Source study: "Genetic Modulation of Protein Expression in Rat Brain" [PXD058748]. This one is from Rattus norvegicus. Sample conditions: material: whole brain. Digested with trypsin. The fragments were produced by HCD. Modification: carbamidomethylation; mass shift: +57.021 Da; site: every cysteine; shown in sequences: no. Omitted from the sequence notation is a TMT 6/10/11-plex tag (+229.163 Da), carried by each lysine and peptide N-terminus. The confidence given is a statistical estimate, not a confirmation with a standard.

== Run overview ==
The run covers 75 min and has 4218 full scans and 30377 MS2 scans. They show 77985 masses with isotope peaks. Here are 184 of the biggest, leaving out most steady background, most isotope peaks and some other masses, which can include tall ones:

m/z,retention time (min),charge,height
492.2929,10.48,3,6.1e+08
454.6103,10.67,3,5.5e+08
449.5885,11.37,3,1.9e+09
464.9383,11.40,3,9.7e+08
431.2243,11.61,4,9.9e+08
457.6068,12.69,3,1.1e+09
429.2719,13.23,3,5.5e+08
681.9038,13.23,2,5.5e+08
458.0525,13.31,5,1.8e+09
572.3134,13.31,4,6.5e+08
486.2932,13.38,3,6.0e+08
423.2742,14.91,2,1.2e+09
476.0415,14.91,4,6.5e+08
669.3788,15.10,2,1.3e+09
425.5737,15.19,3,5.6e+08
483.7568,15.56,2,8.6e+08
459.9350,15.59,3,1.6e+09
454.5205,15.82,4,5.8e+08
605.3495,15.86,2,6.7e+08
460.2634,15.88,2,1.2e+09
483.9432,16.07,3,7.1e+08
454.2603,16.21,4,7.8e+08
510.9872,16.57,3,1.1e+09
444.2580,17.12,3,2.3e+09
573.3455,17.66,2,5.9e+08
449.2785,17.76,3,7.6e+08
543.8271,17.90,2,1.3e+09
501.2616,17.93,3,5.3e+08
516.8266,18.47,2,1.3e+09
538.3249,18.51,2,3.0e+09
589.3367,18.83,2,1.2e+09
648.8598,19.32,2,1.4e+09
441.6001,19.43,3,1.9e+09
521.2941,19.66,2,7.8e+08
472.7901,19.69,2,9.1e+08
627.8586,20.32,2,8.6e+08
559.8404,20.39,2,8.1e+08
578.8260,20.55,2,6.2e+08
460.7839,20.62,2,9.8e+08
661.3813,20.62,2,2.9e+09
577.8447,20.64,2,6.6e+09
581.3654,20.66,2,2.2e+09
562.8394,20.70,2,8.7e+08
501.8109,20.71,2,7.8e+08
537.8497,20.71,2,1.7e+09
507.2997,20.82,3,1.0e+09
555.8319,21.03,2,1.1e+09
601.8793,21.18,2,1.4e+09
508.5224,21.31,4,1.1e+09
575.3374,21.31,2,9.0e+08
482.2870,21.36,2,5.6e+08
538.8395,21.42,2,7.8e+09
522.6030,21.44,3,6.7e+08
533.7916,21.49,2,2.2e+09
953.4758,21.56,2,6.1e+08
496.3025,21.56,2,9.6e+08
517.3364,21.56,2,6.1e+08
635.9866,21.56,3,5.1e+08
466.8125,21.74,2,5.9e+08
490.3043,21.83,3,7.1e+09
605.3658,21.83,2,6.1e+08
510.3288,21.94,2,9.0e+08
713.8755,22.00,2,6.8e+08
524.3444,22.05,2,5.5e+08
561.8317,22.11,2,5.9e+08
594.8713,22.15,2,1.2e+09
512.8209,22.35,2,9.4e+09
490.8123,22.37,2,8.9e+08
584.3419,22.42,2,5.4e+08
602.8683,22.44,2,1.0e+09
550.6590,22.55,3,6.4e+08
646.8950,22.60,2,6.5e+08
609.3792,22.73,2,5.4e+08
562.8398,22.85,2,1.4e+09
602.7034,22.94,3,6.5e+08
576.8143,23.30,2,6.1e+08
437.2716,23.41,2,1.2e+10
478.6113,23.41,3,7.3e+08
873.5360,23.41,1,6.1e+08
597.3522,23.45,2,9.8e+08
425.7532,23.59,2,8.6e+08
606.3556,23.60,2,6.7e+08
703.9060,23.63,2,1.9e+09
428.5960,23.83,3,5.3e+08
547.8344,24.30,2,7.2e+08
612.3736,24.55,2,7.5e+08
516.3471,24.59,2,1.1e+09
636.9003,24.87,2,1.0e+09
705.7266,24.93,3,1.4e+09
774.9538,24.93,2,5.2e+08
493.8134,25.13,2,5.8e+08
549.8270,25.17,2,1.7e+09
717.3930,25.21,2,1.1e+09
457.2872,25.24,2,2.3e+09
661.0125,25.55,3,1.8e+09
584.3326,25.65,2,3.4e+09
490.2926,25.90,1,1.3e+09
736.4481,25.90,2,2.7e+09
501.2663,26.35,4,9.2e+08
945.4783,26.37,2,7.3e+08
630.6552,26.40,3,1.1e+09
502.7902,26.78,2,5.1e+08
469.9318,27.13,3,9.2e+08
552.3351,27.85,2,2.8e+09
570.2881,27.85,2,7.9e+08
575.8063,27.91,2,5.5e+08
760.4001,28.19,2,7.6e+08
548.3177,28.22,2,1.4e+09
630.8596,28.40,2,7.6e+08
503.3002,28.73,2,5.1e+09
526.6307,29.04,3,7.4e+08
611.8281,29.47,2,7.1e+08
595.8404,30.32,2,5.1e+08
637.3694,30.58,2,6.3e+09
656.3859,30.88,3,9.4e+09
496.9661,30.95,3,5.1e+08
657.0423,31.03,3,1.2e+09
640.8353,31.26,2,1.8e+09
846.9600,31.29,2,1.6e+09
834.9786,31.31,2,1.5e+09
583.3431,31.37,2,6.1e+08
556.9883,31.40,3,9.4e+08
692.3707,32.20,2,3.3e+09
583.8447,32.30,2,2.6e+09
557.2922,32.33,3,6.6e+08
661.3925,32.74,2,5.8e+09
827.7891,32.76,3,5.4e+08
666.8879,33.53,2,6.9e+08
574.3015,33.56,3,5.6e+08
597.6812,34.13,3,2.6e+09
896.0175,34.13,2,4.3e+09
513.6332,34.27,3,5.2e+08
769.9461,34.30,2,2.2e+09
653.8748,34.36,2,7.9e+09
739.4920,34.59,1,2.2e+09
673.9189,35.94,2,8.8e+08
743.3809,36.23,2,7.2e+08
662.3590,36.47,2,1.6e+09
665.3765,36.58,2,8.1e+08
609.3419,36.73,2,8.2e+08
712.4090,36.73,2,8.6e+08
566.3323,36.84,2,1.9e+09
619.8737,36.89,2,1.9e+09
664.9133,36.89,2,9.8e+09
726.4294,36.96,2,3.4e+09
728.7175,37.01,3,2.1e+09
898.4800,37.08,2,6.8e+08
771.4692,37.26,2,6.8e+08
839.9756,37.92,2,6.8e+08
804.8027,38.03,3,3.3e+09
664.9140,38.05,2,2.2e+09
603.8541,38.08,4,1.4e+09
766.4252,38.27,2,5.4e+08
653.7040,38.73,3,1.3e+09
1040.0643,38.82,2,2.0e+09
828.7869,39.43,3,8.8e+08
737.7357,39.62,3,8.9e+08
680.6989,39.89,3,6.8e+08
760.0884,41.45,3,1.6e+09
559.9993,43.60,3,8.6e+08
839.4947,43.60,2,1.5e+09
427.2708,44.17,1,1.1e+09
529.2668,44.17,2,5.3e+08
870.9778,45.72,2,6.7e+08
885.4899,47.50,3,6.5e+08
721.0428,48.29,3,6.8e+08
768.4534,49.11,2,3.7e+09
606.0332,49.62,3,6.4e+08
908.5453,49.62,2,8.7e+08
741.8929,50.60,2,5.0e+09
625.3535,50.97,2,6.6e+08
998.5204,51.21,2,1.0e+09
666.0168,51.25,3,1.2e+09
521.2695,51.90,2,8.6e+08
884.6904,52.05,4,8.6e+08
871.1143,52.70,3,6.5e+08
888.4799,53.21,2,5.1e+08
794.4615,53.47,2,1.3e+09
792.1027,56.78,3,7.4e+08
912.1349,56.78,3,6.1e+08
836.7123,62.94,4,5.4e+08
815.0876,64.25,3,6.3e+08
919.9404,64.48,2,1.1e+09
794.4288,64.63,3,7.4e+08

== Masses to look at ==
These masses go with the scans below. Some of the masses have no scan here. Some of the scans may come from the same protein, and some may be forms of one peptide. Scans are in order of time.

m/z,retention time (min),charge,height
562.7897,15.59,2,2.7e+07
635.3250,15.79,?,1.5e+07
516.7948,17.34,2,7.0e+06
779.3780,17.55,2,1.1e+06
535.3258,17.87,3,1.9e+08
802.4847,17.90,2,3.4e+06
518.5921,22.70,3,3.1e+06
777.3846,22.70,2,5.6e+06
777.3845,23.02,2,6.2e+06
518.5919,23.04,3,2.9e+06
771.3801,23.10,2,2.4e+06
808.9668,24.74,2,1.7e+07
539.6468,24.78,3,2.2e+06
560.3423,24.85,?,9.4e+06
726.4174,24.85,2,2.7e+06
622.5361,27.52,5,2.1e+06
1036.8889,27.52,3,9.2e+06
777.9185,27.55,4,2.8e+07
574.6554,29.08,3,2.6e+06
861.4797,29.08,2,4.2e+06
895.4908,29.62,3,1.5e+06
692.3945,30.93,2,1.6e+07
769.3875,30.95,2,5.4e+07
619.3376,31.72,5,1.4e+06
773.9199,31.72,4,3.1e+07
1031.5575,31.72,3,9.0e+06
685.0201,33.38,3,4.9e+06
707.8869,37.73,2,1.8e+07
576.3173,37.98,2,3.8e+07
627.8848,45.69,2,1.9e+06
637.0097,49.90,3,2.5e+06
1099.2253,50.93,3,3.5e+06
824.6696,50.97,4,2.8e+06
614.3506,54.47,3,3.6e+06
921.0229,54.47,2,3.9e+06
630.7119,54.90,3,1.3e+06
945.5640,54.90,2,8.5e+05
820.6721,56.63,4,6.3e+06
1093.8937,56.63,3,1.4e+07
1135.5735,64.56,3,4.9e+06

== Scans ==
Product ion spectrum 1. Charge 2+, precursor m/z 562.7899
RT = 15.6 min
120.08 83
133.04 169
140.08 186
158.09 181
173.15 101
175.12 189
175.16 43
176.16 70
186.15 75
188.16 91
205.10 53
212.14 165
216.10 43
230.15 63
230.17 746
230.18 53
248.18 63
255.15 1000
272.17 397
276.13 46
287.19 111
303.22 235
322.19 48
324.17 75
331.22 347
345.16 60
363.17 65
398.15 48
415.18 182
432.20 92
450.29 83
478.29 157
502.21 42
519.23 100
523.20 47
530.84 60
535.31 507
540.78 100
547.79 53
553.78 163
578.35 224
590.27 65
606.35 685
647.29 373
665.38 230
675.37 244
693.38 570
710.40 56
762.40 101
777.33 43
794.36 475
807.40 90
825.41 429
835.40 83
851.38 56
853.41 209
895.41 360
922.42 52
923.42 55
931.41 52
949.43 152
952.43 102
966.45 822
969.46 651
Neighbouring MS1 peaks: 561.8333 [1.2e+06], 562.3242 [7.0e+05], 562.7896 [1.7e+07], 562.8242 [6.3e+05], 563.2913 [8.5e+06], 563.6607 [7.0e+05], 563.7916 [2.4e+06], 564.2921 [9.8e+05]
Plausible peptides: {"TFGASCPR": 0.99}
Identified fragments: 255.15 y2-NH3+; 230.17 intact tag; 606.35 b4+; 693.38 b5+; 535.31 b3+; 794.36 y7+; 825.41 a6+; 272.17 y2+; 647.29 y6+; 331.22 b1+; 675.37 b5-H2O+; 303.22 a1+; 665.38 a5+; 578.35 a4+; 853.41 b6+; 175.12 y1+; 415.18 y3-NH3+; 158.09 y1-NH3+; 133.04 imm. C(cam); 553.78 precursor-H2O++; 478.29 b2+; 519.23 y4+; 432.20 y3+; 835.40 b6-H2O+; 120.08 imm. F; 450.29 a2+; 363.17 internal FGAS; 590.27 y5+; 205.10 internal FG; 276.13 internal FGA; 777.33 y7-NH3+; 216.10 internal GAS; 502.21 y4-NH3+

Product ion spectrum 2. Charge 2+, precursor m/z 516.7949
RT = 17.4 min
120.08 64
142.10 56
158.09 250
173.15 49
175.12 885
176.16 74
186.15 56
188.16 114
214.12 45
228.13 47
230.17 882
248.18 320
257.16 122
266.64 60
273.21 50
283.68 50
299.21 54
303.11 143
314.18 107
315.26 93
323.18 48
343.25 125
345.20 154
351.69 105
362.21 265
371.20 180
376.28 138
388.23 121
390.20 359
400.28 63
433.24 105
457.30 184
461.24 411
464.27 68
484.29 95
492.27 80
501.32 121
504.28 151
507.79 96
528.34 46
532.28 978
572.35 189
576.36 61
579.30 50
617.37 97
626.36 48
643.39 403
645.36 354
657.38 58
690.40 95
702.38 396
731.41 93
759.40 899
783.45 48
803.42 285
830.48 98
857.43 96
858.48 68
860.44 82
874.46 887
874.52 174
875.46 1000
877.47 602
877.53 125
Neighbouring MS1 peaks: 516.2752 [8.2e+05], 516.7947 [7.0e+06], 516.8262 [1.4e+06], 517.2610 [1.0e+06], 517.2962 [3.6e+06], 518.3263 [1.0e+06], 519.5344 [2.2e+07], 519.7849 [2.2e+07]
Plausible peptides: {"CAALGGVR": 0.99}
Identified fragments: 532.28 b3+; 759.40 b6+; 175.12 y1+; 230.17 intact tag; 461.24 b2+; 643.39 y7+; 702.38 b5+; 390.20 b1+; 645.36 b4+; 362.21 a1+; 158.09 y1-NH3+; 572.35 y6+; 371.20 y4-NH3+; 504.28 a3+; 257.16 y2-NH3+; 501.32 y5+; 388.23 y4+; 314.18 y3-NH3+; 433.24 a2+; 830.48 a7+; 617.37 a4+; 507.79 precursor-H2O++; 484.29 y5-NH3+; 731.41 a6+; 858.48 b7+; 626.36 y7-NH3+; 228.13 internal LGG; 214.12 internal GGV

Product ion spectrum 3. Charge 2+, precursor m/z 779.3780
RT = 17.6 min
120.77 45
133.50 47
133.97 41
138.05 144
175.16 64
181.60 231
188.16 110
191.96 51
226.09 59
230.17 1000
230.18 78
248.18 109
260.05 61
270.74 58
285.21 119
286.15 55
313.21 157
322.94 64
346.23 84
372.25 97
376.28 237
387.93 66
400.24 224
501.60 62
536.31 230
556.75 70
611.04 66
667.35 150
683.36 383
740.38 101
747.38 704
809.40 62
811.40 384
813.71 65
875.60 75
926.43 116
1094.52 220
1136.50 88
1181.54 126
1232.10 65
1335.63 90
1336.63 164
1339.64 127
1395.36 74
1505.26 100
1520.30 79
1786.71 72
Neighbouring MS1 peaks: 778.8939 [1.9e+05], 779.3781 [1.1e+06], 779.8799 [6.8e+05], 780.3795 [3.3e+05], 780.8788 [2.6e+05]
Plausible peptides: {"M[+15.9949]SPADGSMCK": 0.99}
Identified fragments: 230.17 intact tag; 747.38 precursor-CH4SO++; 811.40 y5+; 683.36 b5-CH4SO+; 376.28 y1+; 536.31 y2+; 400.24 b2-CH4SO+; 1094.52 y8+; 667.35 y3+; 1181.54 y9+; 926.43 y6+; 740.38 b6-CH4SO+

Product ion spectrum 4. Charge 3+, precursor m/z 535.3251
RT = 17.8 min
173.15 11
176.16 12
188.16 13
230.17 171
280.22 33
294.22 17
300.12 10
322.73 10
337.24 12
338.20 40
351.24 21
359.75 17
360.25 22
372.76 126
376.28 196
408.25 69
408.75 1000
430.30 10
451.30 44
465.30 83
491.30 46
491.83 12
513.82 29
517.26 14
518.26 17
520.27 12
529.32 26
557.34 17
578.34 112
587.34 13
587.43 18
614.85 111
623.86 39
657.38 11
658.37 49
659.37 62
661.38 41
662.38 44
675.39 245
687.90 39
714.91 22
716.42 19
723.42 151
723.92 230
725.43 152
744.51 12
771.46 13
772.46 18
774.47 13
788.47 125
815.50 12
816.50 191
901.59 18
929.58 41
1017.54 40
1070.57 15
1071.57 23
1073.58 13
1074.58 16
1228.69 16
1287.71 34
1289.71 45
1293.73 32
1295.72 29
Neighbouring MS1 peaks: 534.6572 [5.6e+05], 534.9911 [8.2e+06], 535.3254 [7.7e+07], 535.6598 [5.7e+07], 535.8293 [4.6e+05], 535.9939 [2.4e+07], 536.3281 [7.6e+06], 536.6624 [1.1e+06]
Plausible peptides: {"KGGDLPSDK": 0.99}
Identified fragments: 408.75 b4++; 675.39 y4+; 376.28 y1+; 816.50 b4+; 230.17 intact tag; 788.47 y5+; 578.34 y3+; 614.85 b8++; 465.30 b5++; 491.30 y2+; 929.58 b5+; 338.20 y4++; 1017.54 y8+; 513.82 b6++; 529.32 precursor-H2O+++; 351.24 b3++; 901.59 a5+; 587.43 b1+; 294.22 b1++; 557.34 b7++; 1228.69 b8+; 657.38 y4-H2O+; 300.12 internal PSD; 322.73 b2++

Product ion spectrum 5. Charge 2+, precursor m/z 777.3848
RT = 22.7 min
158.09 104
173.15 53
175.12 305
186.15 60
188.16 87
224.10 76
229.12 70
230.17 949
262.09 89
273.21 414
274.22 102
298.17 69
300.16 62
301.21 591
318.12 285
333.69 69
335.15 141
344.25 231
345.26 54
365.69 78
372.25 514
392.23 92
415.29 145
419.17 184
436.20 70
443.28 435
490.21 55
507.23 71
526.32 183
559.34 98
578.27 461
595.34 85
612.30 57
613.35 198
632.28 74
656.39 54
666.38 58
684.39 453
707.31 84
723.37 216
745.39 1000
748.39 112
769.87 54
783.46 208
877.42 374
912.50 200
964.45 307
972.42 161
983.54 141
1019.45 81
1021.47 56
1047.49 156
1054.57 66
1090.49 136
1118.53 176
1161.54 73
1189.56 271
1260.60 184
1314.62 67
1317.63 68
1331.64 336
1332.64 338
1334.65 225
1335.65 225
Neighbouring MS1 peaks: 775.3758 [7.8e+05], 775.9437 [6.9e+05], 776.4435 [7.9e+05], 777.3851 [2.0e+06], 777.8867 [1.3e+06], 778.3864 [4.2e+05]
Plausible peptides: {"AAAM[+15.9949]SAVEAATCR": 0.99}
Identified fragments: 745.39 precursor-CH4SO++; 230.17 intact tag; 301.21 b1+; 372.25 b2+; 578.27 y5+; 684.39 b6-CH4SO+; 443.28 b3+; 273.21 a1+; 877.42 y8+; 964.45 y9+; 175.12 y1+; 318.12 y2-NH3+; 1189.56 y12-CH4SO+; 344.25 a2+; 783.46 b7-CH4SO+; 912.50 b8-CH4SO+; 613.35 b5-CH4SO+; 419.17 y3-NH3+; 526.32 b4-CH4SO+; 1118.53 y11-CH4SO+; 1047.49 y10-CH4SO+; 415.29 a3+; 335.15 y2+; 983.54 b9-CH4SO+; 748.39 b6+; 158.09 y1-NH3+; 707.31 y6+; 507.23 y4+; 436.20 y3+; 1054.57 b10-CH4SO+; 300.16 internal AVE; 490.21 y4-NH3+

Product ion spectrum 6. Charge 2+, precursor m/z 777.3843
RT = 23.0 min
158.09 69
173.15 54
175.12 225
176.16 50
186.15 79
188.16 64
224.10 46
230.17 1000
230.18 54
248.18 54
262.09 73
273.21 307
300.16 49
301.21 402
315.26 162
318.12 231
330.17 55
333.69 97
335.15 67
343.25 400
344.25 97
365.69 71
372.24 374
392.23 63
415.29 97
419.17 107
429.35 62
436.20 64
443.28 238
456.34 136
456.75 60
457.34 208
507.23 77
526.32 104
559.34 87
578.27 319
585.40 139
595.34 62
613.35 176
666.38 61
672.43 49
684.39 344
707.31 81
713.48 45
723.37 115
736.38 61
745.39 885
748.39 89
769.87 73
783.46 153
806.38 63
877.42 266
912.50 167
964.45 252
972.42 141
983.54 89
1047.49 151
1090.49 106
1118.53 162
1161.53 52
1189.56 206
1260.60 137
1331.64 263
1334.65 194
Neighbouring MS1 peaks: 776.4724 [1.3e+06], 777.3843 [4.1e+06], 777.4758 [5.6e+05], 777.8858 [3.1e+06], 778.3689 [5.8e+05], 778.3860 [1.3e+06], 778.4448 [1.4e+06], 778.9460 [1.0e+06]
The same precursor as scan 5 and at about the same time. The peaks in common include scan 5's y1+, y2+, y3+, y4+, y5+, y6+, y8+ and y9+.
Plausible peptides: {"AAAM[+15.9949]SAVEAATCR": 0.99}
Identified fragments: 230.17 intact tag; 745.39 precursor-CH4SO++; 301.21 b1+; 372.24 b2+; 684.39 b6-CH4SO+; 578.27 y5+; 273.21 a1+; 877.42 y8+; 964.45 y9+; 443.28 b3+; 318.12 y2-NH3+; 175.12 y1+; 1189.56 y12-CH4SO+; 613.35 b5-CH4SO+; 912.50 b8-CH4SO+; 1118.53 y11-CH4SO+; 783.46 b7-CH4SO+; 1047.49 y10-CH4SO+; 419.17 y3-NH3+; 526.32 b4-CH4SO+; 415.29 a3+; 344.25 a2+; 983.54 b9-CH4SO+; 748.39 b6+; 707.31 y6+; 507.23 y4+; 158.09 y1-NH3+; 335.15 y2+; 436.20 y3+; 806.38 y7+; 300.16 internal AVE

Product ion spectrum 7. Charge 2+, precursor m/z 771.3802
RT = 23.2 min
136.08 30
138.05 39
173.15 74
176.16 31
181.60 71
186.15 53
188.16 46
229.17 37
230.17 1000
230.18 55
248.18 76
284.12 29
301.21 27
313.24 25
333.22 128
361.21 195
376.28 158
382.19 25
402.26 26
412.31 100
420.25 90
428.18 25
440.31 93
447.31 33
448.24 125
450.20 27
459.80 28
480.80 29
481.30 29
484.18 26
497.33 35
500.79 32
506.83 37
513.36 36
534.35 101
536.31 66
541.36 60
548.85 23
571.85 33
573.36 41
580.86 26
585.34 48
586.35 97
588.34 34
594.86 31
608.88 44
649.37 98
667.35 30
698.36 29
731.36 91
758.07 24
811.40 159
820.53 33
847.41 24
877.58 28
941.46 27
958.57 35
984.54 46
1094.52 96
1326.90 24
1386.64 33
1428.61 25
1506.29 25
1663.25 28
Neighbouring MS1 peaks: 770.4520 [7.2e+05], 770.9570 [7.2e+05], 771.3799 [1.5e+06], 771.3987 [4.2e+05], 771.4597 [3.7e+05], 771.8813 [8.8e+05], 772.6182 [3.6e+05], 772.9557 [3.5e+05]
Compared with scan 3, this peptide measures about 16.00 Da lighter. Recurring here: that scan's y1+, y2+, y3+, y5+ and y8+.
Plausible peptides: {"MSPADGSMCK": 0.99}
Identified fragments: 230.17 intact tag; 361.21 b1+; 811.40 y5+; 376.28 y1+; 333.22 a1+; 448.24 b2+; 1094.52 y8+; 731.36 b5+; 420.25 a2+; 536.31 y2+; 667.35 y3+; 284.12 internal PAD; 428.18 internal PADGS

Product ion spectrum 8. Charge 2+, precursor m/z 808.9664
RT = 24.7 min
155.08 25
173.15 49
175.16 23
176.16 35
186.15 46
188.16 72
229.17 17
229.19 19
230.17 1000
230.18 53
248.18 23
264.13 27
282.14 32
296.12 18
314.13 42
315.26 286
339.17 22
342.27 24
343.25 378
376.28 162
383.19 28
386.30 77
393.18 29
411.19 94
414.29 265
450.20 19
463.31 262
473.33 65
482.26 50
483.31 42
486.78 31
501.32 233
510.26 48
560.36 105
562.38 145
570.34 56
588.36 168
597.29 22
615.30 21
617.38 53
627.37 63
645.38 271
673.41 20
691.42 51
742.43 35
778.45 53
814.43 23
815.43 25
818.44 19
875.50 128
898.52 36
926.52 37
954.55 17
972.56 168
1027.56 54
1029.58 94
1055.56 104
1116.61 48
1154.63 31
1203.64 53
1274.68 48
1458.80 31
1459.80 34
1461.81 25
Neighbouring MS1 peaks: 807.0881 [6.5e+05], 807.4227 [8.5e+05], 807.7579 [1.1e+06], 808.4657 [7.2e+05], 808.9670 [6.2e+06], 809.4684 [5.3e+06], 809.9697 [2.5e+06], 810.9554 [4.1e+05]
Plausible peptides: {"LASSGPPSEVSK": 0.99}
Identified fragments: 230.17 intact tag; 343.25 b1+; 315.26 a1+; 645.38 b5+; 414.29 b2+; 463.31 y2+; 501.32 b3+; 972.56 y7+; 588.36 b4+; 376.28 y1+; 562.38 y3+; 875.50 y6+; 560.36 a4+; 1055.56 b9+; 1029.58 y8+; 411.19 internal PPSE; 386.30 a2+; 473.33 a3+; 627.37 b5-H2O+; 570.34 b4-H2O+; 1027.56 a9+; 617.38 a5+; 1203.64 y10+; 778.45 y5+; 691.42 y4+; 510.26 internal PPSEV; 1116.61 y9+; 1274.68 y11+; 314.13 internal PSE; 483.31 b3-H2O+; 926.52 b8+; 898.52 a8+; 742.43 b6+; 282.14 internal PPS; 1154.63 b10+; 486.78 y7++; 264.13 internal PPS-H2O; 155.08 internal GP; 597.29 internal PPSEVS; 339.17 internal SGPP; 673.41 y4-H2O+; 296.12 internal PSE-H2O; 954.55 y7-H2O+

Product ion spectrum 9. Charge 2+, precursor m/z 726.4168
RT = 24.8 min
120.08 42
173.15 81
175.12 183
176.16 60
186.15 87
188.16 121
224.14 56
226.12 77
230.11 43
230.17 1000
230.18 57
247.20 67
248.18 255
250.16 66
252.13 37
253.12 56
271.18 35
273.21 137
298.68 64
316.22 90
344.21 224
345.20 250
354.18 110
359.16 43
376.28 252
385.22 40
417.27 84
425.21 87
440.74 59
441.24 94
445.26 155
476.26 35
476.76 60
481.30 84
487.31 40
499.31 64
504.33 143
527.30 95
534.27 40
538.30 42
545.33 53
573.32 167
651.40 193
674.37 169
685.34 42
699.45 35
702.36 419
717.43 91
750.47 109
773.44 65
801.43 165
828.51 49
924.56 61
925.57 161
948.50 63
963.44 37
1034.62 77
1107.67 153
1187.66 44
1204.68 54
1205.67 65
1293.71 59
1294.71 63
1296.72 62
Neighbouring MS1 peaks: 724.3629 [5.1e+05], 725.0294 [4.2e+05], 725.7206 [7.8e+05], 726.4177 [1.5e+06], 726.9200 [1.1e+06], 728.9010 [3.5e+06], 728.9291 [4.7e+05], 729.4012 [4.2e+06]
Plausible peptides: {"NTQEVFQK": 0.99}
Identified fragments: 230.17 intact tag; 702.36 b4+; 376.28 y1+; 344.21 b1+; 651.40 y3+; 674.37 a4+; 573.32 b3+; 801.43 b5+; 445.26 b2+; 504.33 y2+; 750.47 y4+; 316.22 a1+; 417.27 a2+; 773.44 a5+; 948.50 b6+; 545.33 a3+; 359.16 internal TQE; 685.34 b4-NH3+; 120.08 imm. F; 487.31 y2-NH3+

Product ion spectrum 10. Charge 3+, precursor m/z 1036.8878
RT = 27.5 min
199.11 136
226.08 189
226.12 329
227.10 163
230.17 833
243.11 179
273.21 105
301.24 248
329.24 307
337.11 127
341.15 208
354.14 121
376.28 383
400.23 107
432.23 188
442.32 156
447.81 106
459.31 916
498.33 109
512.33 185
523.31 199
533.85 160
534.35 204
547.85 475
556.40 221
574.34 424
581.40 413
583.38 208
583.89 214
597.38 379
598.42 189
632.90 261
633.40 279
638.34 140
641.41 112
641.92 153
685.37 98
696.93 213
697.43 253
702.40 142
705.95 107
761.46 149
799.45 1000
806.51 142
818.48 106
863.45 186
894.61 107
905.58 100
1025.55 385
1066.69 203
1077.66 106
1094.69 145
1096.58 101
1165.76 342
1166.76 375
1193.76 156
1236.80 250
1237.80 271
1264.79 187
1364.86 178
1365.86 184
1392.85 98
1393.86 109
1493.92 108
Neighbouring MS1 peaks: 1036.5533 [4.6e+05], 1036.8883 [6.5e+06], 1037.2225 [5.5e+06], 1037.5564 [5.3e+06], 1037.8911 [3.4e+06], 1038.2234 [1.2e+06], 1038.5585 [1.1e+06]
Plausible peptides: {"VLRPQVTAVAQQNQGEAPEPQDM[+15.9949]K": 0.99}
Identified fragments: 799.45 y5-CH4SO+; 459.31 y2-CH4SO+; 230.17 intact tag; 547.85 b8++; 574.34 y3-CH4SO+; 581.40 b3-NH3+; 1025.55 y7-CH4SO+; 376.28 y1+; 597.38 b9++; 1166.76 a9+ isotope; 1165.76 a9+; 329.24 b1+; 633.40 b10++ isotope; 1237.80 a10+ isotope; 632.90 b10++; 697.43 b11++ isotope; 1236.80 a10+; 301.24 a1+; 696.93 b11++; 341.15 internal PQD; 1066.69 a8+; 523.31 y2+; 598.42 b3+; 432.23 y5++; 1264.79 b10+; 863.45 y5+; 512.33 b7++; 1365.86 a11+ isotope; 1364.86 a11+; 442.32 b2+; 1193.76 b9+; 1094.69 b8+; 702.40 y4-CH4SO+; 806.51 b5-NH3+; 638.34 y3+; 1393.86 b11+ isotope; 400.23 y5-CH4SO++; 1077.66 b8-NH3+; 1096.58 y8-CH4SO+; 905.58 b6-NH3+; 1392.85 b11+

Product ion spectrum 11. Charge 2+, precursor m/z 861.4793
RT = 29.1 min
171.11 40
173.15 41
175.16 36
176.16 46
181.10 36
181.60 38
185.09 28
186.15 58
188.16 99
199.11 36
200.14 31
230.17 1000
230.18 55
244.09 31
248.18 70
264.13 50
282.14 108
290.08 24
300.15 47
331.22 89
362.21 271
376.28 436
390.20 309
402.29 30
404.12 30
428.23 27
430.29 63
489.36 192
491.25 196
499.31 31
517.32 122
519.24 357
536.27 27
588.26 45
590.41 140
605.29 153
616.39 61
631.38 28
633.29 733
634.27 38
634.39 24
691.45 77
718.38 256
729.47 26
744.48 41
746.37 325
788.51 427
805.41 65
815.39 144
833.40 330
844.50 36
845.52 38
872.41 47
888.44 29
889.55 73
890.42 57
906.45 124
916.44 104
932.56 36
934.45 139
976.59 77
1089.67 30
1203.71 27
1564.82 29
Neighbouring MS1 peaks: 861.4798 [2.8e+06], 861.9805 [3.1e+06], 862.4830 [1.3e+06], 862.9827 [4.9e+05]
Plausible peptides: {"CENLSTPTTLK": 0.99}
Identified fragments: 230.17 intact tag; 633.29 b3+; 376.28 y1+; 788.51 y5+; 519.24 b2+; 833.40 b5+; 746.37 b4+; 390.20 b1+; 362.21 a1+; 718.38 a4+; 491.25 a2+; 489.36 y2+; 605.29 a3+; 815.39 b5-H2O+; 590.41 y3+; 934.45 b6+; 906.45 a6+; 282.14 internal TPT-H2O; 916.44 b6-H2O+; 976.59 y7+; 691.45 y4+; 889.55 y6+; 805.41 a5+; 300.15 internal TPT; 171.11 internal TP-CO; 181.10 internal TP-H2O; 199.11 internal TP; 244.09 internal EN; 1089.67 y8+; 1203.71 y9+

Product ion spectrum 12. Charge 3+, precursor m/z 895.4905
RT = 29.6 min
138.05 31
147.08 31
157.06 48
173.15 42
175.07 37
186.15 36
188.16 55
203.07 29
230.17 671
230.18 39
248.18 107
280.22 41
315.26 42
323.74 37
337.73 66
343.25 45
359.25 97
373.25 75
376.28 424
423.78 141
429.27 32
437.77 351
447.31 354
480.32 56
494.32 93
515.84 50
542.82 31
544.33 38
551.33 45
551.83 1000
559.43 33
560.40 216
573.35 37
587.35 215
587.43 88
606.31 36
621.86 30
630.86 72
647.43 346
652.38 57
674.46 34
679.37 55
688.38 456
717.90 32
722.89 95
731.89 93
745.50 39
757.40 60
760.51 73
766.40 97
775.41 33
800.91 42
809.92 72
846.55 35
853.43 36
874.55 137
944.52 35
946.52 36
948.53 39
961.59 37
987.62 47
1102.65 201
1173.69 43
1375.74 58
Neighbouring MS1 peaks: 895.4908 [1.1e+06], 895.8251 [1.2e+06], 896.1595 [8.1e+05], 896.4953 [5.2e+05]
Plausible peptides: {"KSAELDASDSSSSSNLSLAK": 0.90, "KSAELDASDSSSSNSLSLAK": 0.05}
The order of two neighbouring residues is in doubt.
Identified fragments for the first candidate: 551.83 b6++; 230.17 intact tag; 688.38 b9++; 376.28 y1+; 447.31 y2+; 437.77 b4++; 647.43 y4+; 560.40 y3+; 587.35 b7++; 1102.65 b6+; 874.55 b4+; 766.40 b11-H2O++; 722.89 b10-H2O++; 731.89 b10++; 494.32 b5++; 587.43 b1+; 373.25 b3++; 760.51 y5+; 630.86 b8++; 809.92 b12-H2O++; 337.73 b2++; 1375.74 b9+; 679.37 b9-H2O++; 157.06 internal SS-H2O; 987.62 b5+; 1173.69 b7+; 745.50 b3+; 961.59 y7+; 175.07 internal SS; 853.43 b13-H2O++; 846.55 a4+; 674.46 b2+; 775.41 b11++; 559.43 a1+; 542.82 b6-H2O++; 147.08 internal SS-CO; 621.86 b8-H2O++; 203.07 internal SD

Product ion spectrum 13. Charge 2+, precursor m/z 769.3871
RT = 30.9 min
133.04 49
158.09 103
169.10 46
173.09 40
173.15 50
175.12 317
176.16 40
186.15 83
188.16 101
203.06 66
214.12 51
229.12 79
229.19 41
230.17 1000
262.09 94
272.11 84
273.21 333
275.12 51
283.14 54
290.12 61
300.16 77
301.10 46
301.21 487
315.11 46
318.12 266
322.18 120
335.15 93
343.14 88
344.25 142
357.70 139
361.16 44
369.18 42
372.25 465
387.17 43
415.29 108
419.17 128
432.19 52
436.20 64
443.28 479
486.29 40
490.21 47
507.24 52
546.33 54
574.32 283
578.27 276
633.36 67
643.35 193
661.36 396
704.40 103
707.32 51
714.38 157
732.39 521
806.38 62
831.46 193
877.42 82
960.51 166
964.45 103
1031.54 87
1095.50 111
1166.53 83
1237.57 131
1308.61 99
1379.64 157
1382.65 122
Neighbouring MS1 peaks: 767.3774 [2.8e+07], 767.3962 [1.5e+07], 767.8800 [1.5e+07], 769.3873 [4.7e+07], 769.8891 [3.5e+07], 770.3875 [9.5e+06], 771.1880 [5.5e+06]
Compared with scan 6, the neutral mass is about 15.99 Da lighter. Recurring here: that scan's y2+, y3+, y4+, y5+, y6+, y7+, y8+ and y9+. Shifted by that mass: scan 6's b6+ to 732.39.
Plausible peptides: {"AAAMSAVEAATCR": 0.99}
Identified fragments: 230.17 intact tag; 732.39 b6+; 301.21 b1+; 443.28 b3+; 372.25 b2+; 661.36 b5+; 273.21 a1+; 175.12 y1+; 574.32 b4+; 578.27 y5+; 318.12 y2-NH3+; 831.46 b7+; 643.35 b5-H2O+; 960.51 b8+; 714.38 b6-H2O+; 344.25 a2+; 1237.57 y12+; 419.17 y3-NH3+; 1095.50 y10+; 415.29 a3+; 158.09 y1-NH3+; 964.45 y9+; 704.40 a6+; 262.09 internal TC; 335.15 y2+; 1031.54 b9+; 272.11 internal AMS-H2O; 1166.53 y11+; 877.42 y8+; 229.12 internal VE; 300.16 internal AVE; 633.36 a5+; 436.20 y3+; 806.38 y7+; 290.12 internal AMS; 546.33 a4+; 507.24 y4+; 707.32 y6+; 133.04 imm. C(cam); 490.21 y4-NH3+; 361.16 internal AAMS; 173.09 internal AT

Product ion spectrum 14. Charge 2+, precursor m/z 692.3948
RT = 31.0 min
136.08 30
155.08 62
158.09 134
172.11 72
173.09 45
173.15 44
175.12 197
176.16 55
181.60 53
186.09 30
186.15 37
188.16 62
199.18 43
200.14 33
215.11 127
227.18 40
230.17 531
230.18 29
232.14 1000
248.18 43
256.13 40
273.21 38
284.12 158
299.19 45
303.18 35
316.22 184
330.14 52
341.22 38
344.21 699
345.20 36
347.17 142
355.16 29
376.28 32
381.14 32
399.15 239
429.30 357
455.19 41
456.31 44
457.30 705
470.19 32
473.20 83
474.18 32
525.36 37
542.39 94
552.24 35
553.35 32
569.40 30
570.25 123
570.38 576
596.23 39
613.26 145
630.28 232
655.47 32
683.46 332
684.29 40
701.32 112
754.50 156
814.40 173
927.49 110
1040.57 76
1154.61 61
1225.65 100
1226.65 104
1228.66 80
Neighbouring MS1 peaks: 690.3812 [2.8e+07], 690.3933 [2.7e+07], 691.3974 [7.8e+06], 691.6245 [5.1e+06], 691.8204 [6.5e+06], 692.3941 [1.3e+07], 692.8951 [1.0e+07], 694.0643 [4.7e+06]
Plausible peptides: {"NLILAPGEDGR": 0.99}
Identified fragments: 232.14 y2+; 457.30 b2+; 344.21 b1+; 570.38 b3+; 230.17 intact tag; 429.30 a2+; 683.46 b4+; 399.15 internal PGED; 630.28 y6+; 175.12 y1+; 316.22 a1+; 814.40 y8+; 284.12 internal PGE; 754.50 b5+; 613.26 y6-NH3+; 347.17 y3+; 158.09 y1-NH3+; 215.11 y2-NH3+; 701.32 y7+; 927.49 y9+; 542.39 a3+; 1040.57 y10+; 155.08 internal PG; 330.14 y3-NH3+; 199.18 internal LI-CO; 684.29 y7-NH3+; 227.18 internal LI; 553.35 b3-NH3+; 655.47 a4+; 355.16 internal APGE

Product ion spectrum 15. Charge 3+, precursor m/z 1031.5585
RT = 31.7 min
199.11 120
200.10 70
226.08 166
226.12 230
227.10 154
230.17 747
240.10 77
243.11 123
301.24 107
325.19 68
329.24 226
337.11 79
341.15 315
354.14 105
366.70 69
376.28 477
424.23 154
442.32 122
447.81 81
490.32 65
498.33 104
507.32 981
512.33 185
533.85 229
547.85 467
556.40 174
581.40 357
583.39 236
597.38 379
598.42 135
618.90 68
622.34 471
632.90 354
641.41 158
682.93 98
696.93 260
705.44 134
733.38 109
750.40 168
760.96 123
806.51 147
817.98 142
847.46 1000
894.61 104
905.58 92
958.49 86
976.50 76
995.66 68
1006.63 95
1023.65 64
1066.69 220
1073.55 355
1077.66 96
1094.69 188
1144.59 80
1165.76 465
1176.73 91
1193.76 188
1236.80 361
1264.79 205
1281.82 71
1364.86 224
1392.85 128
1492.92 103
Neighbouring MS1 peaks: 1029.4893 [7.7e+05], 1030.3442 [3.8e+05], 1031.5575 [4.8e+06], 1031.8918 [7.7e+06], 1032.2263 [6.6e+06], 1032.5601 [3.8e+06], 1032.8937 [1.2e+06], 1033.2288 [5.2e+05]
Compared with scan 10, this peptide measures about 15.99 Da lighter. Shared peaks include scan 10's b8++, b9+, b9++, b10+, b10++, b11+, b11++ and y1+. Moved by the same mass, divided by the ion's charge: scan 10's y2+ to 507.32, y3+ to 622.34, y5+ to 847.46, y5++ to 424.23.
Plausible peptides: {"VLRPQVTAVAQQNQGEAPEPQDMK": 0.99}
Identified fragments: 847.46 y5+; 507.32 y2+; 230.17 intact tag; 376.28 y1+; 622.34 y3+; 547.85 b8++; 1165.76 a9+; 597.38 b9++; 1236.80 a10+; 581.40 b3-NH3+; 1073.55 y7+; 632.90 b10++; 341.15 internal PQD; 696.93 b11++; 226.12 internal PQ; 329.24 b1+; 1364.86 a11+; 1066.69 a8+; 1264.79 b10+; 1193.76 b9+; 1094.69 b8+; 512.33 b7++; 750.40 y4+; 227.10 internal PE; 424.23 y5++; 806.51 b5-NH3+; 817.98 b13++; 598.42 b3+; 1392.85 b11+; 243.11 internal QN; 760.96 b12++; 442.32 b2+; 199.11 internal PE-CO; 733.38 y4-NH3+; 301.24 a1+; 1077.66 b8-NH3+; 1006.63 b7-NH3+; 905.58 b6-NH3+; 1176.73 b9-NH3+; 958.49 y6-H2O+; 1144.59 y8+; 976.50 y6+; 200.10 internal AQ; 366.70 y4-H2O++; 325.19 internal PQV; 995.66 a7+; 1023.65 b7+

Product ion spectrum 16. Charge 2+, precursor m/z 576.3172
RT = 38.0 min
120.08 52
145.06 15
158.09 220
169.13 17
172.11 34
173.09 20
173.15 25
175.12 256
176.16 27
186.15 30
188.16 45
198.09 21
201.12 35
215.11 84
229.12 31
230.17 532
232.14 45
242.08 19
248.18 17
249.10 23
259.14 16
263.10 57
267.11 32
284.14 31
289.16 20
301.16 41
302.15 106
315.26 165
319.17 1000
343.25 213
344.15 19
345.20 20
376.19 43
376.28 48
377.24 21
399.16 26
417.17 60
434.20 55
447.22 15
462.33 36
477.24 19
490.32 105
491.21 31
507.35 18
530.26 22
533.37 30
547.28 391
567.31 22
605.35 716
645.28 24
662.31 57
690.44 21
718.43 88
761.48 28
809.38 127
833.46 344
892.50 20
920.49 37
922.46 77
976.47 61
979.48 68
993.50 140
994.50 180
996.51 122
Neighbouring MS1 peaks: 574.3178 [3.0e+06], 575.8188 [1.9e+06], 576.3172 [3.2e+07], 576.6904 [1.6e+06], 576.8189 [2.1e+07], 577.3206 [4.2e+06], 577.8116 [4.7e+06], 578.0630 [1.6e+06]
Plausible peptides: {"LFDIDSGR": 0.99}
Identified fragments: 319.17 y3+; 605.35 b3+; 230.17 intact tag; 547.28 y5+; 833.46 b5+; 175.12 y1+; 158.09 y1-NH3+; 343.25 b1+; 315.26 a1+; 809.38 y7+; 302.15 y3-NH3+; 490.32 b2+; 718.43 b4+; 215.11 y2-NH3+; 417.17 y4-NH3+; 263.10 internal FD; 662.31 y6+; 434.20 y4+; 120.08 imm. F; 232.14 y2+; 376.19 internal FDI; 301.16 y3-H2O+; 920.49 b6+; 462.33 a2+; 201.12 internal DI-CO; 491.21 internal FDID; 229.12 internal DI; 645.28 y6-NH3+; 530.26 y5-NH3+; 567.31 precursor-H2O++; 690.44 a4+; 892.50 a6+; 344.15 internal DID; 145.06 internal SG

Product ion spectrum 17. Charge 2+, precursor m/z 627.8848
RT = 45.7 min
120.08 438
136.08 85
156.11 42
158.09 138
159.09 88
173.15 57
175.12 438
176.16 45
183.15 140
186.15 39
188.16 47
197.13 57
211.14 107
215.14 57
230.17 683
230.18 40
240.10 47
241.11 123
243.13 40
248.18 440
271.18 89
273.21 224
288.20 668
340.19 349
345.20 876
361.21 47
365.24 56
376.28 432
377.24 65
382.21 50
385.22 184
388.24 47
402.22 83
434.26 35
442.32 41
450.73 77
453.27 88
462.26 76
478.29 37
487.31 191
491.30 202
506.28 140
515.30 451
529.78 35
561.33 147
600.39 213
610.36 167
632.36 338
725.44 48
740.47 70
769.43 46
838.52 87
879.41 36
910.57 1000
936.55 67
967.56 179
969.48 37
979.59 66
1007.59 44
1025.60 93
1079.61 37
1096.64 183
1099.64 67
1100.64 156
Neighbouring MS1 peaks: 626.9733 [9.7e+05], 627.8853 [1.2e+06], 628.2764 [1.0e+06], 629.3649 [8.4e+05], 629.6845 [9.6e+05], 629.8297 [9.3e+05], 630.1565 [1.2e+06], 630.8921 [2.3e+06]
Plausible peptides: {"DGLIPLEIR": 0.99}
Identified fragments: 910.57 y8+; 345.20 b1+; 230.17 intact tag; 288.20 y2+; 515.30 b3+; 175.12 y1+; 340.19 internal PLE; 487.31 a3+; 967.56 b7+; 610.36 y5-NH3+; 183.15 internal IP-CO; 158.09 y1-NH3+; 211.14 internal IP; 271.18 y2-NH3+; 453.27 internal IPLE; 838.52 b6+; 402.22 b2+; 740.47 y6+; 215.14 internal LE-CO; 725.44 b5+; 243.13 internal LE

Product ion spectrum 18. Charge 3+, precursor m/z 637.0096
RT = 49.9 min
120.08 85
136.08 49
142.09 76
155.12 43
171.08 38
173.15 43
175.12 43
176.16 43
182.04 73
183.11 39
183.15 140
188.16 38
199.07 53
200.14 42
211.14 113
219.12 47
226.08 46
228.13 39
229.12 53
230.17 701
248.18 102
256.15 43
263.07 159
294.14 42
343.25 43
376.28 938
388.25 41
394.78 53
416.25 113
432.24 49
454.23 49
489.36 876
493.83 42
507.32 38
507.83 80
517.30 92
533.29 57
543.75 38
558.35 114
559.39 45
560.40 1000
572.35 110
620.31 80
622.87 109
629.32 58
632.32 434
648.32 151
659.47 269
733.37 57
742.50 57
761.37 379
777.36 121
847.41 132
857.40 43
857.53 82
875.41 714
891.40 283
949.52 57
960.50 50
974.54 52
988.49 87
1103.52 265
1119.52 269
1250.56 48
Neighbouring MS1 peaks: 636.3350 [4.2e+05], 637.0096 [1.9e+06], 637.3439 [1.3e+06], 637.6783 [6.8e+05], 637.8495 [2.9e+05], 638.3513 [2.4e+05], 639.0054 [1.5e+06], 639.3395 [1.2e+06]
Plausible peptides: {"WTDENIDM[+15.9949]VALK": 0.99}
Identified fragments: 560.40 y3+; 376.28 y1+; 489.36 y2+; 875.41 b5+; 230.17 intact tag; 632.32 b3+; 761.37 b4+; 659.47 y4+; 1103.52 b7+; 263.07 internal DM[+15.9949]; 847.41 a5+; 416.25 b1+; 517.30 b2+; 988.49 b6+; 857.53 y6-CH4SO+; 733.37 a4+; 742.50 y5-CH4SO+; 229.12 internal ID; 960.50 a6+; 1250.56 b8+; 857.40 b5-H2O+; 200.14 internal NI-CO; 388.25 a1+; 228.13 internal NI

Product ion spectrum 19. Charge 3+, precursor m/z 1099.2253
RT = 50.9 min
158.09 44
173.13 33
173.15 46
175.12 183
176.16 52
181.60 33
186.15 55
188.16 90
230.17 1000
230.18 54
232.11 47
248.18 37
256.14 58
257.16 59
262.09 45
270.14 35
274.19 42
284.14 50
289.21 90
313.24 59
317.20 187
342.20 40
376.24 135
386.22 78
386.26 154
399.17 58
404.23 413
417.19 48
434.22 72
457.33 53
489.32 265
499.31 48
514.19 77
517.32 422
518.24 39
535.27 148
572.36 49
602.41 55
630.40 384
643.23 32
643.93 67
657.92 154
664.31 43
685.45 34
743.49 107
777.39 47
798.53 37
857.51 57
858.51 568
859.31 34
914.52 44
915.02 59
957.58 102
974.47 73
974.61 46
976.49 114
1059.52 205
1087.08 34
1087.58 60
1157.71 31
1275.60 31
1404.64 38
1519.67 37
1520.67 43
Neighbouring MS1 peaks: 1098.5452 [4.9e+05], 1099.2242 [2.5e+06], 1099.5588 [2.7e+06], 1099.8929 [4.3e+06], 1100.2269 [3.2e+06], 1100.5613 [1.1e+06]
Plausible peptides: {"SSILLDVKPWDDETDM[+15.9949]AQLETCVR": 0.99}
Identified fragments: 230.17 intact tag; 858.51 b6+; 517.32 b3+; 404.23 b2+; 630.40 b4+; 489.32 a3+; 1059.52 y9-CH4SO+; 317.20 b1+; 175.12 y1+; 657.92 b8++; 535.27 y4+; 376.24 a2+; 976.49 y8+; 743.49 b5+; 957.58 b7+; 289.21 a1+; 386.22 b2-H2O+; 514.19 internal PWDD; 434.22 y3+; 1087.58 b15++ isotope; 915.02 b12++ isotope; 257.16 y2-NH3+; 256.14 internal PW-CO; 399.17 internal PWD; 602.41 a4+; 457.33 internal VK; 284.14 internal PW; 572.36 internal DVK; 417.19 y3-NH3+; 499.31 b3-H2O+; 777.39 y6+; 262.09 internal TC; 914.52 b12++; 158.09 y1-NH3+; 1520.67 y13-CH4SO+ isotope; 664.31 y5+; 274.19 y2+; 342.20 internal LLD; 518.24 y4-NH3+; 1404.64 y12-CH4SO+; 1519.67 y13-CH4SO+; 685.45 internal LDVK; 1087.08 b15++; 643.23 internal PWDDE; 1275.60 y11-CH4SO+

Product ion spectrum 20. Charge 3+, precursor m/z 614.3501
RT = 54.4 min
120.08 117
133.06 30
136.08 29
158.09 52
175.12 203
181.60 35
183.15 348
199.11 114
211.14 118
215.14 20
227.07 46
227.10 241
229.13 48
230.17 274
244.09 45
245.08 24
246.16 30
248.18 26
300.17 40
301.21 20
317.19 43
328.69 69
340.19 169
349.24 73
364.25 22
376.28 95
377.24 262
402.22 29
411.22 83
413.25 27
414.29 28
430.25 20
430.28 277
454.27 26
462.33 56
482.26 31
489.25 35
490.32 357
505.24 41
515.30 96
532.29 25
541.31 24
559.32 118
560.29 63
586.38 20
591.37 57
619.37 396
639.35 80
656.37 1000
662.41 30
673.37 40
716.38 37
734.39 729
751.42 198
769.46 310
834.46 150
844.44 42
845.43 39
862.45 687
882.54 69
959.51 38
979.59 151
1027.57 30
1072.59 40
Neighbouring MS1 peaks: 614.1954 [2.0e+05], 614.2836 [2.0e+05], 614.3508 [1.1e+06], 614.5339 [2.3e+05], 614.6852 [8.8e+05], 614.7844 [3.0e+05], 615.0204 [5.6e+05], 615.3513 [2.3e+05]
Plausible peptides: {"FLEDQPIIPELAAR": 0.99}
Identified fragments: 656.37 y6+; 734.39 b4+; 862.45 b5+; 619.37 b3+; 490.32 b2+; 183.15 internal PI-CO; 769.46 y7+; 430.28 y4+; 230.17 intact tag; 377.24 b1+; 227.10 internal PE; 175.12 y1+; 340.19 internal IPE; 979.59 y9+; 834.46 a5+; 211.14 internal PI; 559.32 y5+; 120.08 imm. F; 199.11 internal PE-CO; 411.22 internal PELA; 639.35 y6-NH3+; 349.24 a1+; 328.69 y6++; 882.54 y8+; 591.37 a3+; 462.33 a2+; 158.09 y1-NH3+; 229.13 y2-NH3+; 227.07 internal ED-H2O; 244.09 internal DQ; 317.19 y3+; 844.44 b5-H2O+; 300.17 y3-NH3+; 1072.59 b7+; 845.43 b5-NH3+; 959.51 b6+; 716.38 b4-H2O+; 482.26 internal PELAA; 246.16 y2+; 413.25 y4-NH3+; 245.08 internal ED; 541.31 y5-H2O+

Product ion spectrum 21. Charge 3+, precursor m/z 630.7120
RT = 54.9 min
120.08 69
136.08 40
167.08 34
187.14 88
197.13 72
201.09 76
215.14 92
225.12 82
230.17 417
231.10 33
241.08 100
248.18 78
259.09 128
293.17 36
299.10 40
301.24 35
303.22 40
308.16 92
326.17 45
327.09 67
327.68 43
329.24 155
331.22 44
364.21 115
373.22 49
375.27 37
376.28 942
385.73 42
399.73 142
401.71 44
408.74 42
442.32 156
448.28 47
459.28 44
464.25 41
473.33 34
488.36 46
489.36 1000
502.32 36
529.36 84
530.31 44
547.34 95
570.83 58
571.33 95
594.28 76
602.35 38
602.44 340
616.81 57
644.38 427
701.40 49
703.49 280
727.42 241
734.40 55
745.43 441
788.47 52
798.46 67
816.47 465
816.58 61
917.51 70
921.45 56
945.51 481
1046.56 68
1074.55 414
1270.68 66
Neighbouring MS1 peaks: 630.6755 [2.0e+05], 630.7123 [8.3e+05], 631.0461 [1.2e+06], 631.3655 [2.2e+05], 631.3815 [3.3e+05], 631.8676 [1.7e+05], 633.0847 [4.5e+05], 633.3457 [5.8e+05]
Plausible peptides: {"VISDTAEELTLIK": 0.99}
Identified fragments: 489.36 y2+; 376.28 y1+; 945.51 b7+; 816.47 b6+; 745.43 b5+; 644.38 b4+; 230.17 intact tag; 1074.55 b8+; 602.44 y3+; 703.49 y4+; 727.42 b5-H2O+; 442.32 b2+; 329.24 b1+; 259.09 internal EE; 241.08 internal EE-H2O; 215.14 internal LT; 187.14 internal LT-CO; 529.36 b3+; 201.09 internal AE; 197.13 internal LT-H2O; 917.51 a7+; 1046.56 a8+; 798.46 b6-H2O+; 1270.68 b10-H2O+; 816.58 y5+; 788.47 a6+; 301.24 a1+; 231.10 internal EE-CO

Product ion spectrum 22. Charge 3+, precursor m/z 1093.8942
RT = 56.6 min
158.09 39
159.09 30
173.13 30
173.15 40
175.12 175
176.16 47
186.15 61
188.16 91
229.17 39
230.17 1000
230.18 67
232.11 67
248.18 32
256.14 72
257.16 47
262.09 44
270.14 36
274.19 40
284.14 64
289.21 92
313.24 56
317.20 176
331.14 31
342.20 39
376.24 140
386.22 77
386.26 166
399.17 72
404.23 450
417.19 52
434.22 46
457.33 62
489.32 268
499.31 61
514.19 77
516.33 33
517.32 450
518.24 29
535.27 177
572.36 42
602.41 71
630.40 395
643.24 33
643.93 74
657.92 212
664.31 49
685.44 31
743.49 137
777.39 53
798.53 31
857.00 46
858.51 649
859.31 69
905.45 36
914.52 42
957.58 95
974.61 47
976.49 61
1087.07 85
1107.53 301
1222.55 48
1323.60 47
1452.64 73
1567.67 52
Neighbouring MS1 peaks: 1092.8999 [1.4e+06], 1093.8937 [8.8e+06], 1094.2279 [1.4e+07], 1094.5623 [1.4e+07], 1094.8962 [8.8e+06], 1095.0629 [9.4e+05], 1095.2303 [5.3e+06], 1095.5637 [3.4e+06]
Against scan 19, this peptide measures about 15.99 Da lighter. The peaks in common include scan 19's b15++, y1+, y2+, y3+, y4+, y5+, y6+ and y8+.
Plausible peptides: {"SSILLDVKPWDDETDMAQLETCVR": 0.99}
Identified fragments: 230.17 intact tag; 858.51 b6+; 517.32 b3+; 404.23 b2+; 630.40 b4+; 1107.53 y9+; 489.32 a3+; 657.92 b8++; 535.27 y4+; 317.20 b1+; 175.12 y1+; 376.24 a2+; 743.49 b5+; 957.58 b7+; 289.21 a1+; 1087.07 b15++; 514.19 internal PWDD; 386.22 b2-H2O+; 1452.64 y12+; 399.17 internal PWD; 256.14 internal PW-CO; 602.41 a4+; 284.14 internal PW; 457.33 internal VK; 499.31 b3-H2O+; 976.49 y8+; 777.39 y6+; 417.19 y3-NH3+; 1567.67 y13+; 664.31 y5+; 1222.55 y10+; 257.16 y2-NH3+; 1323.60 y11+; 857.00 b11++; 434.22 y3+; 262.09 internal TC; 914.52 b12++; 572.36 internal DVK; 274.19 y2+; 342.20 internal LLD; 158.09 y1-NH3+; 905.45 y7+; 643.24 internal PWDDE; 331.14 internal MAQ; 685.44 internal LDVK; 159.09 imm. W; 518.24 y4-NH3+

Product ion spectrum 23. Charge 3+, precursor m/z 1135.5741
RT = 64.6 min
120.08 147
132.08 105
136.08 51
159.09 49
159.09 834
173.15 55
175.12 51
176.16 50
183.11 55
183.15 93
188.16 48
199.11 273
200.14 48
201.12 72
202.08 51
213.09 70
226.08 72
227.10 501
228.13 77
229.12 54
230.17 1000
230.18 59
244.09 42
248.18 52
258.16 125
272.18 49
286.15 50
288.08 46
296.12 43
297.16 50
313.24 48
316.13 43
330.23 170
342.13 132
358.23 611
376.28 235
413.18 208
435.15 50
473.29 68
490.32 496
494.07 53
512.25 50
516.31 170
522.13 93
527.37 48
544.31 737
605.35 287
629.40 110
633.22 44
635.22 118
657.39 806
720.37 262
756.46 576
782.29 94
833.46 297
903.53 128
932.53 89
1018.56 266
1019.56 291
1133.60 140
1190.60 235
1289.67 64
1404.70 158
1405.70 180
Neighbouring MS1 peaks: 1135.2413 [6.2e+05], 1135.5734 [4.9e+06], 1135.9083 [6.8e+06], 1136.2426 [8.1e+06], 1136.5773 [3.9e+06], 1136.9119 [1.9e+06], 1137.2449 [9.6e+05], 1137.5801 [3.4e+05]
Plausible peptides: {"QWIVFDGDVDPEWVENLNSVLDDNK": 0.99}
Identified fragments: 230.17 intact tag; 159.09 imm. W; 657.39 b3+; 544.31 b2+; 358.23 b1+; 756.46 b4+; 227.10 internal PE; 490.32 y2+; 833.46 y5+; 1019.56 y7+; 605.35 y3+; 199.11 internal PE-CO; 1018.56 b6+; 720.37 y4+; 1190.60 b8+; 376.28 y1+; 413.18 internal PEW; 1405.70 b10+ isotope; 330.23 a1+; 516.31 a2+; 1404.70 b10+; 120.08 imm. F; 1133.60 y8+; 342.13 internal DPE; 903.53 b5+; 258.16 internal WV-CO; 629.40 a3+; 932.53 y6+; 228.13 internal NL; 201.12 internal VE-CO; 226.08 internal EN-H2O; 213.09 internal DP; 473.29 y2-NH3+; 1289.67 b9+; 229.12 internal VE; 202.08 internal NS; 512.25 internal PEWV; 286.15 internal WV; 435.15 internal FDGD; 200.14 internal NL-CO; 288.08 internal DGD; 316.13 internal EW; 244.09 internal EN

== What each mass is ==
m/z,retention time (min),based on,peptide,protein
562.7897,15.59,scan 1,TFGASCPR,Tnks1bp1
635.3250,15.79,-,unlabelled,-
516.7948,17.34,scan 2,CAALGGVR,Tnks1bp1
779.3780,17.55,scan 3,M[+15.9949]SPADGSMCK,Spon1
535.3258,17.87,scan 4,KGGDLPSDK,Nfasc (or a close relative)
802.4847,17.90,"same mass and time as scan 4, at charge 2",KGGDLPSDK,Nfasc (or a close relative)
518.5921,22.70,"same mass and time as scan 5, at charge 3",AAAM[+15.9949]SAVEAATCR,Pycr3
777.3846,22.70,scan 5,AAAM[+15.9949]SAVEAATCR,Pycr3
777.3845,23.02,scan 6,AAAM[+15.9949]SAVEAATCR,Pycr3
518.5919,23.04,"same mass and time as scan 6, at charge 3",AAAM[+15.9949]SAVEAATCR,Pycr3
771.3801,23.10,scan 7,MSPADGSMCK,Spon1
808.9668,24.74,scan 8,LASSGPPSEVSK,Tnks1bp1
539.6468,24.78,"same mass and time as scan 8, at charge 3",LASSGPPSEVSK,Tnks1bp1
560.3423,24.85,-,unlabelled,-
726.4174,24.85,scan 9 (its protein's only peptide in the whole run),NTQEVFQK,St3gal5 (rests on one peptide)
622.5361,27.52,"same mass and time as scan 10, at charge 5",VLRPQVTAVAQQNQGEAPEPQDM[+15.9949]K,Dync1h1
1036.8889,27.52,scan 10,VLRPQVTAVAQQNQGEAPEPQDM[+15.9949]K,Dync1h1
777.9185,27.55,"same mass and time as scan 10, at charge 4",VLRPQVTAVAQQNQGEAPEPQDM[+15.9949]K,Dync1h1
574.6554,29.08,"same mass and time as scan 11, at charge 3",CENLSTPTTLK,Htt
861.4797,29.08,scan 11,CENLSTPTTLK,Htt
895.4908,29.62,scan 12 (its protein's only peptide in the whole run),KSAELDASDSSSSSNLSLAK,Mark3 (rests on one peptide)
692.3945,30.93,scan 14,NLILAPGEDGR,Nfasc (or a close relative)
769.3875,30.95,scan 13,AAAMSAVEAATCR,Pycr3
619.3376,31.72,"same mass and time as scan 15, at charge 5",VLRPQVTAVAQQNQGEAPEPQDMK,Dync1h1
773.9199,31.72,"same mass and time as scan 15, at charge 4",VLRPQVTAVAQQNQGEAPEPQDMK,Dync1h1
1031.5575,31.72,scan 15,VLRPQVTAVAQQNQGEAPEPQDMK,Dync1h1
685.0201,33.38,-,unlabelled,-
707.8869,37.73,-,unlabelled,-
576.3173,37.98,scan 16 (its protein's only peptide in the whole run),LFDIDSGR,Atp2b4 (rests on one peptide)
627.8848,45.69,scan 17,DGLIPLEIR,Selenbp1
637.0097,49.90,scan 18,WTDENIDM[+15.9949]VALK,Dync1h1
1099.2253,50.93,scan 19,SSILLDVKPWDDETDM[+15.9949]AQLETCVR,Pycr3
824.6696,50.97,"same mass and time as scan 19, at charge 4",SSILLDVKPWDDETDM[+15.9949]AQLETCVR,Pycr3
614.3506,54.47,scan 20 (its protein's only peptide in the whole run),FLEDQPIIPELAAR,Ano8 (rests on one peptide)
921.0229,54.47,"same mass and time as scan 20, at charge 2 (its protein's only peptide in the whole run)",FLEDQPIIPELAAR,Ano8 (rests on one peptide)
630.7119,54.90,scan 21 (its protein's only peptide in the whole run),VISDTAEELTLIK,Slc2a12 (rests on one peptide)
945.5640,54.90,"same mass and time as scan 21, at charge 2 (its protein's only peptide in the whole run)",VISDTAEELTLIK,Slc2a12 (rests on one peptide)
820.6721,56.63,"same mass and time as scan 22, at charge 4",SSILLDVKPWDDETDMAQLETCVR,Pycr3
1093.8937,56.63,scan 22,SSILLDVKPWDDETDMAQLETCVR,Pycr3
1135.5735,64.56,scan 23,QWIVFDGDVDPEWVENLNSVLDDNK,Dync1h1

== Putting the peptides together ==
- Scans 1, 2 and 8: 3 peptides of Tankyrase 1 binding protein 1 (Tnks1bp1, D3ZF26). These scans cover residues 131-138, 196-203 and 252-263 of its 1705 residues.
- Scans 4 and 14: 2 peptides of Isoform 2 of Neurofascin (Nfasc, P97685-2). These scans cover residues 294-302 and 356-366 of its 1189 residues. Each could also come from a close relative.
- Scans 5, 6, 13, 19 and 22: 2 peptides of Pyrroline-5-carboxylate reductase 3 (Pycr3, A0A8I5Y6S6). These scans cover residues 252-264 and 469-492 of its 554 residues.
- Scans 10, 15, 18 and 23: 3 peptides of Cytoplasmic dynein 1 heavy chain 1 (Dync1h1, P38650). These scans cover residues 481-504, 2297-2321 and 2843-2854 of its 4644 residues.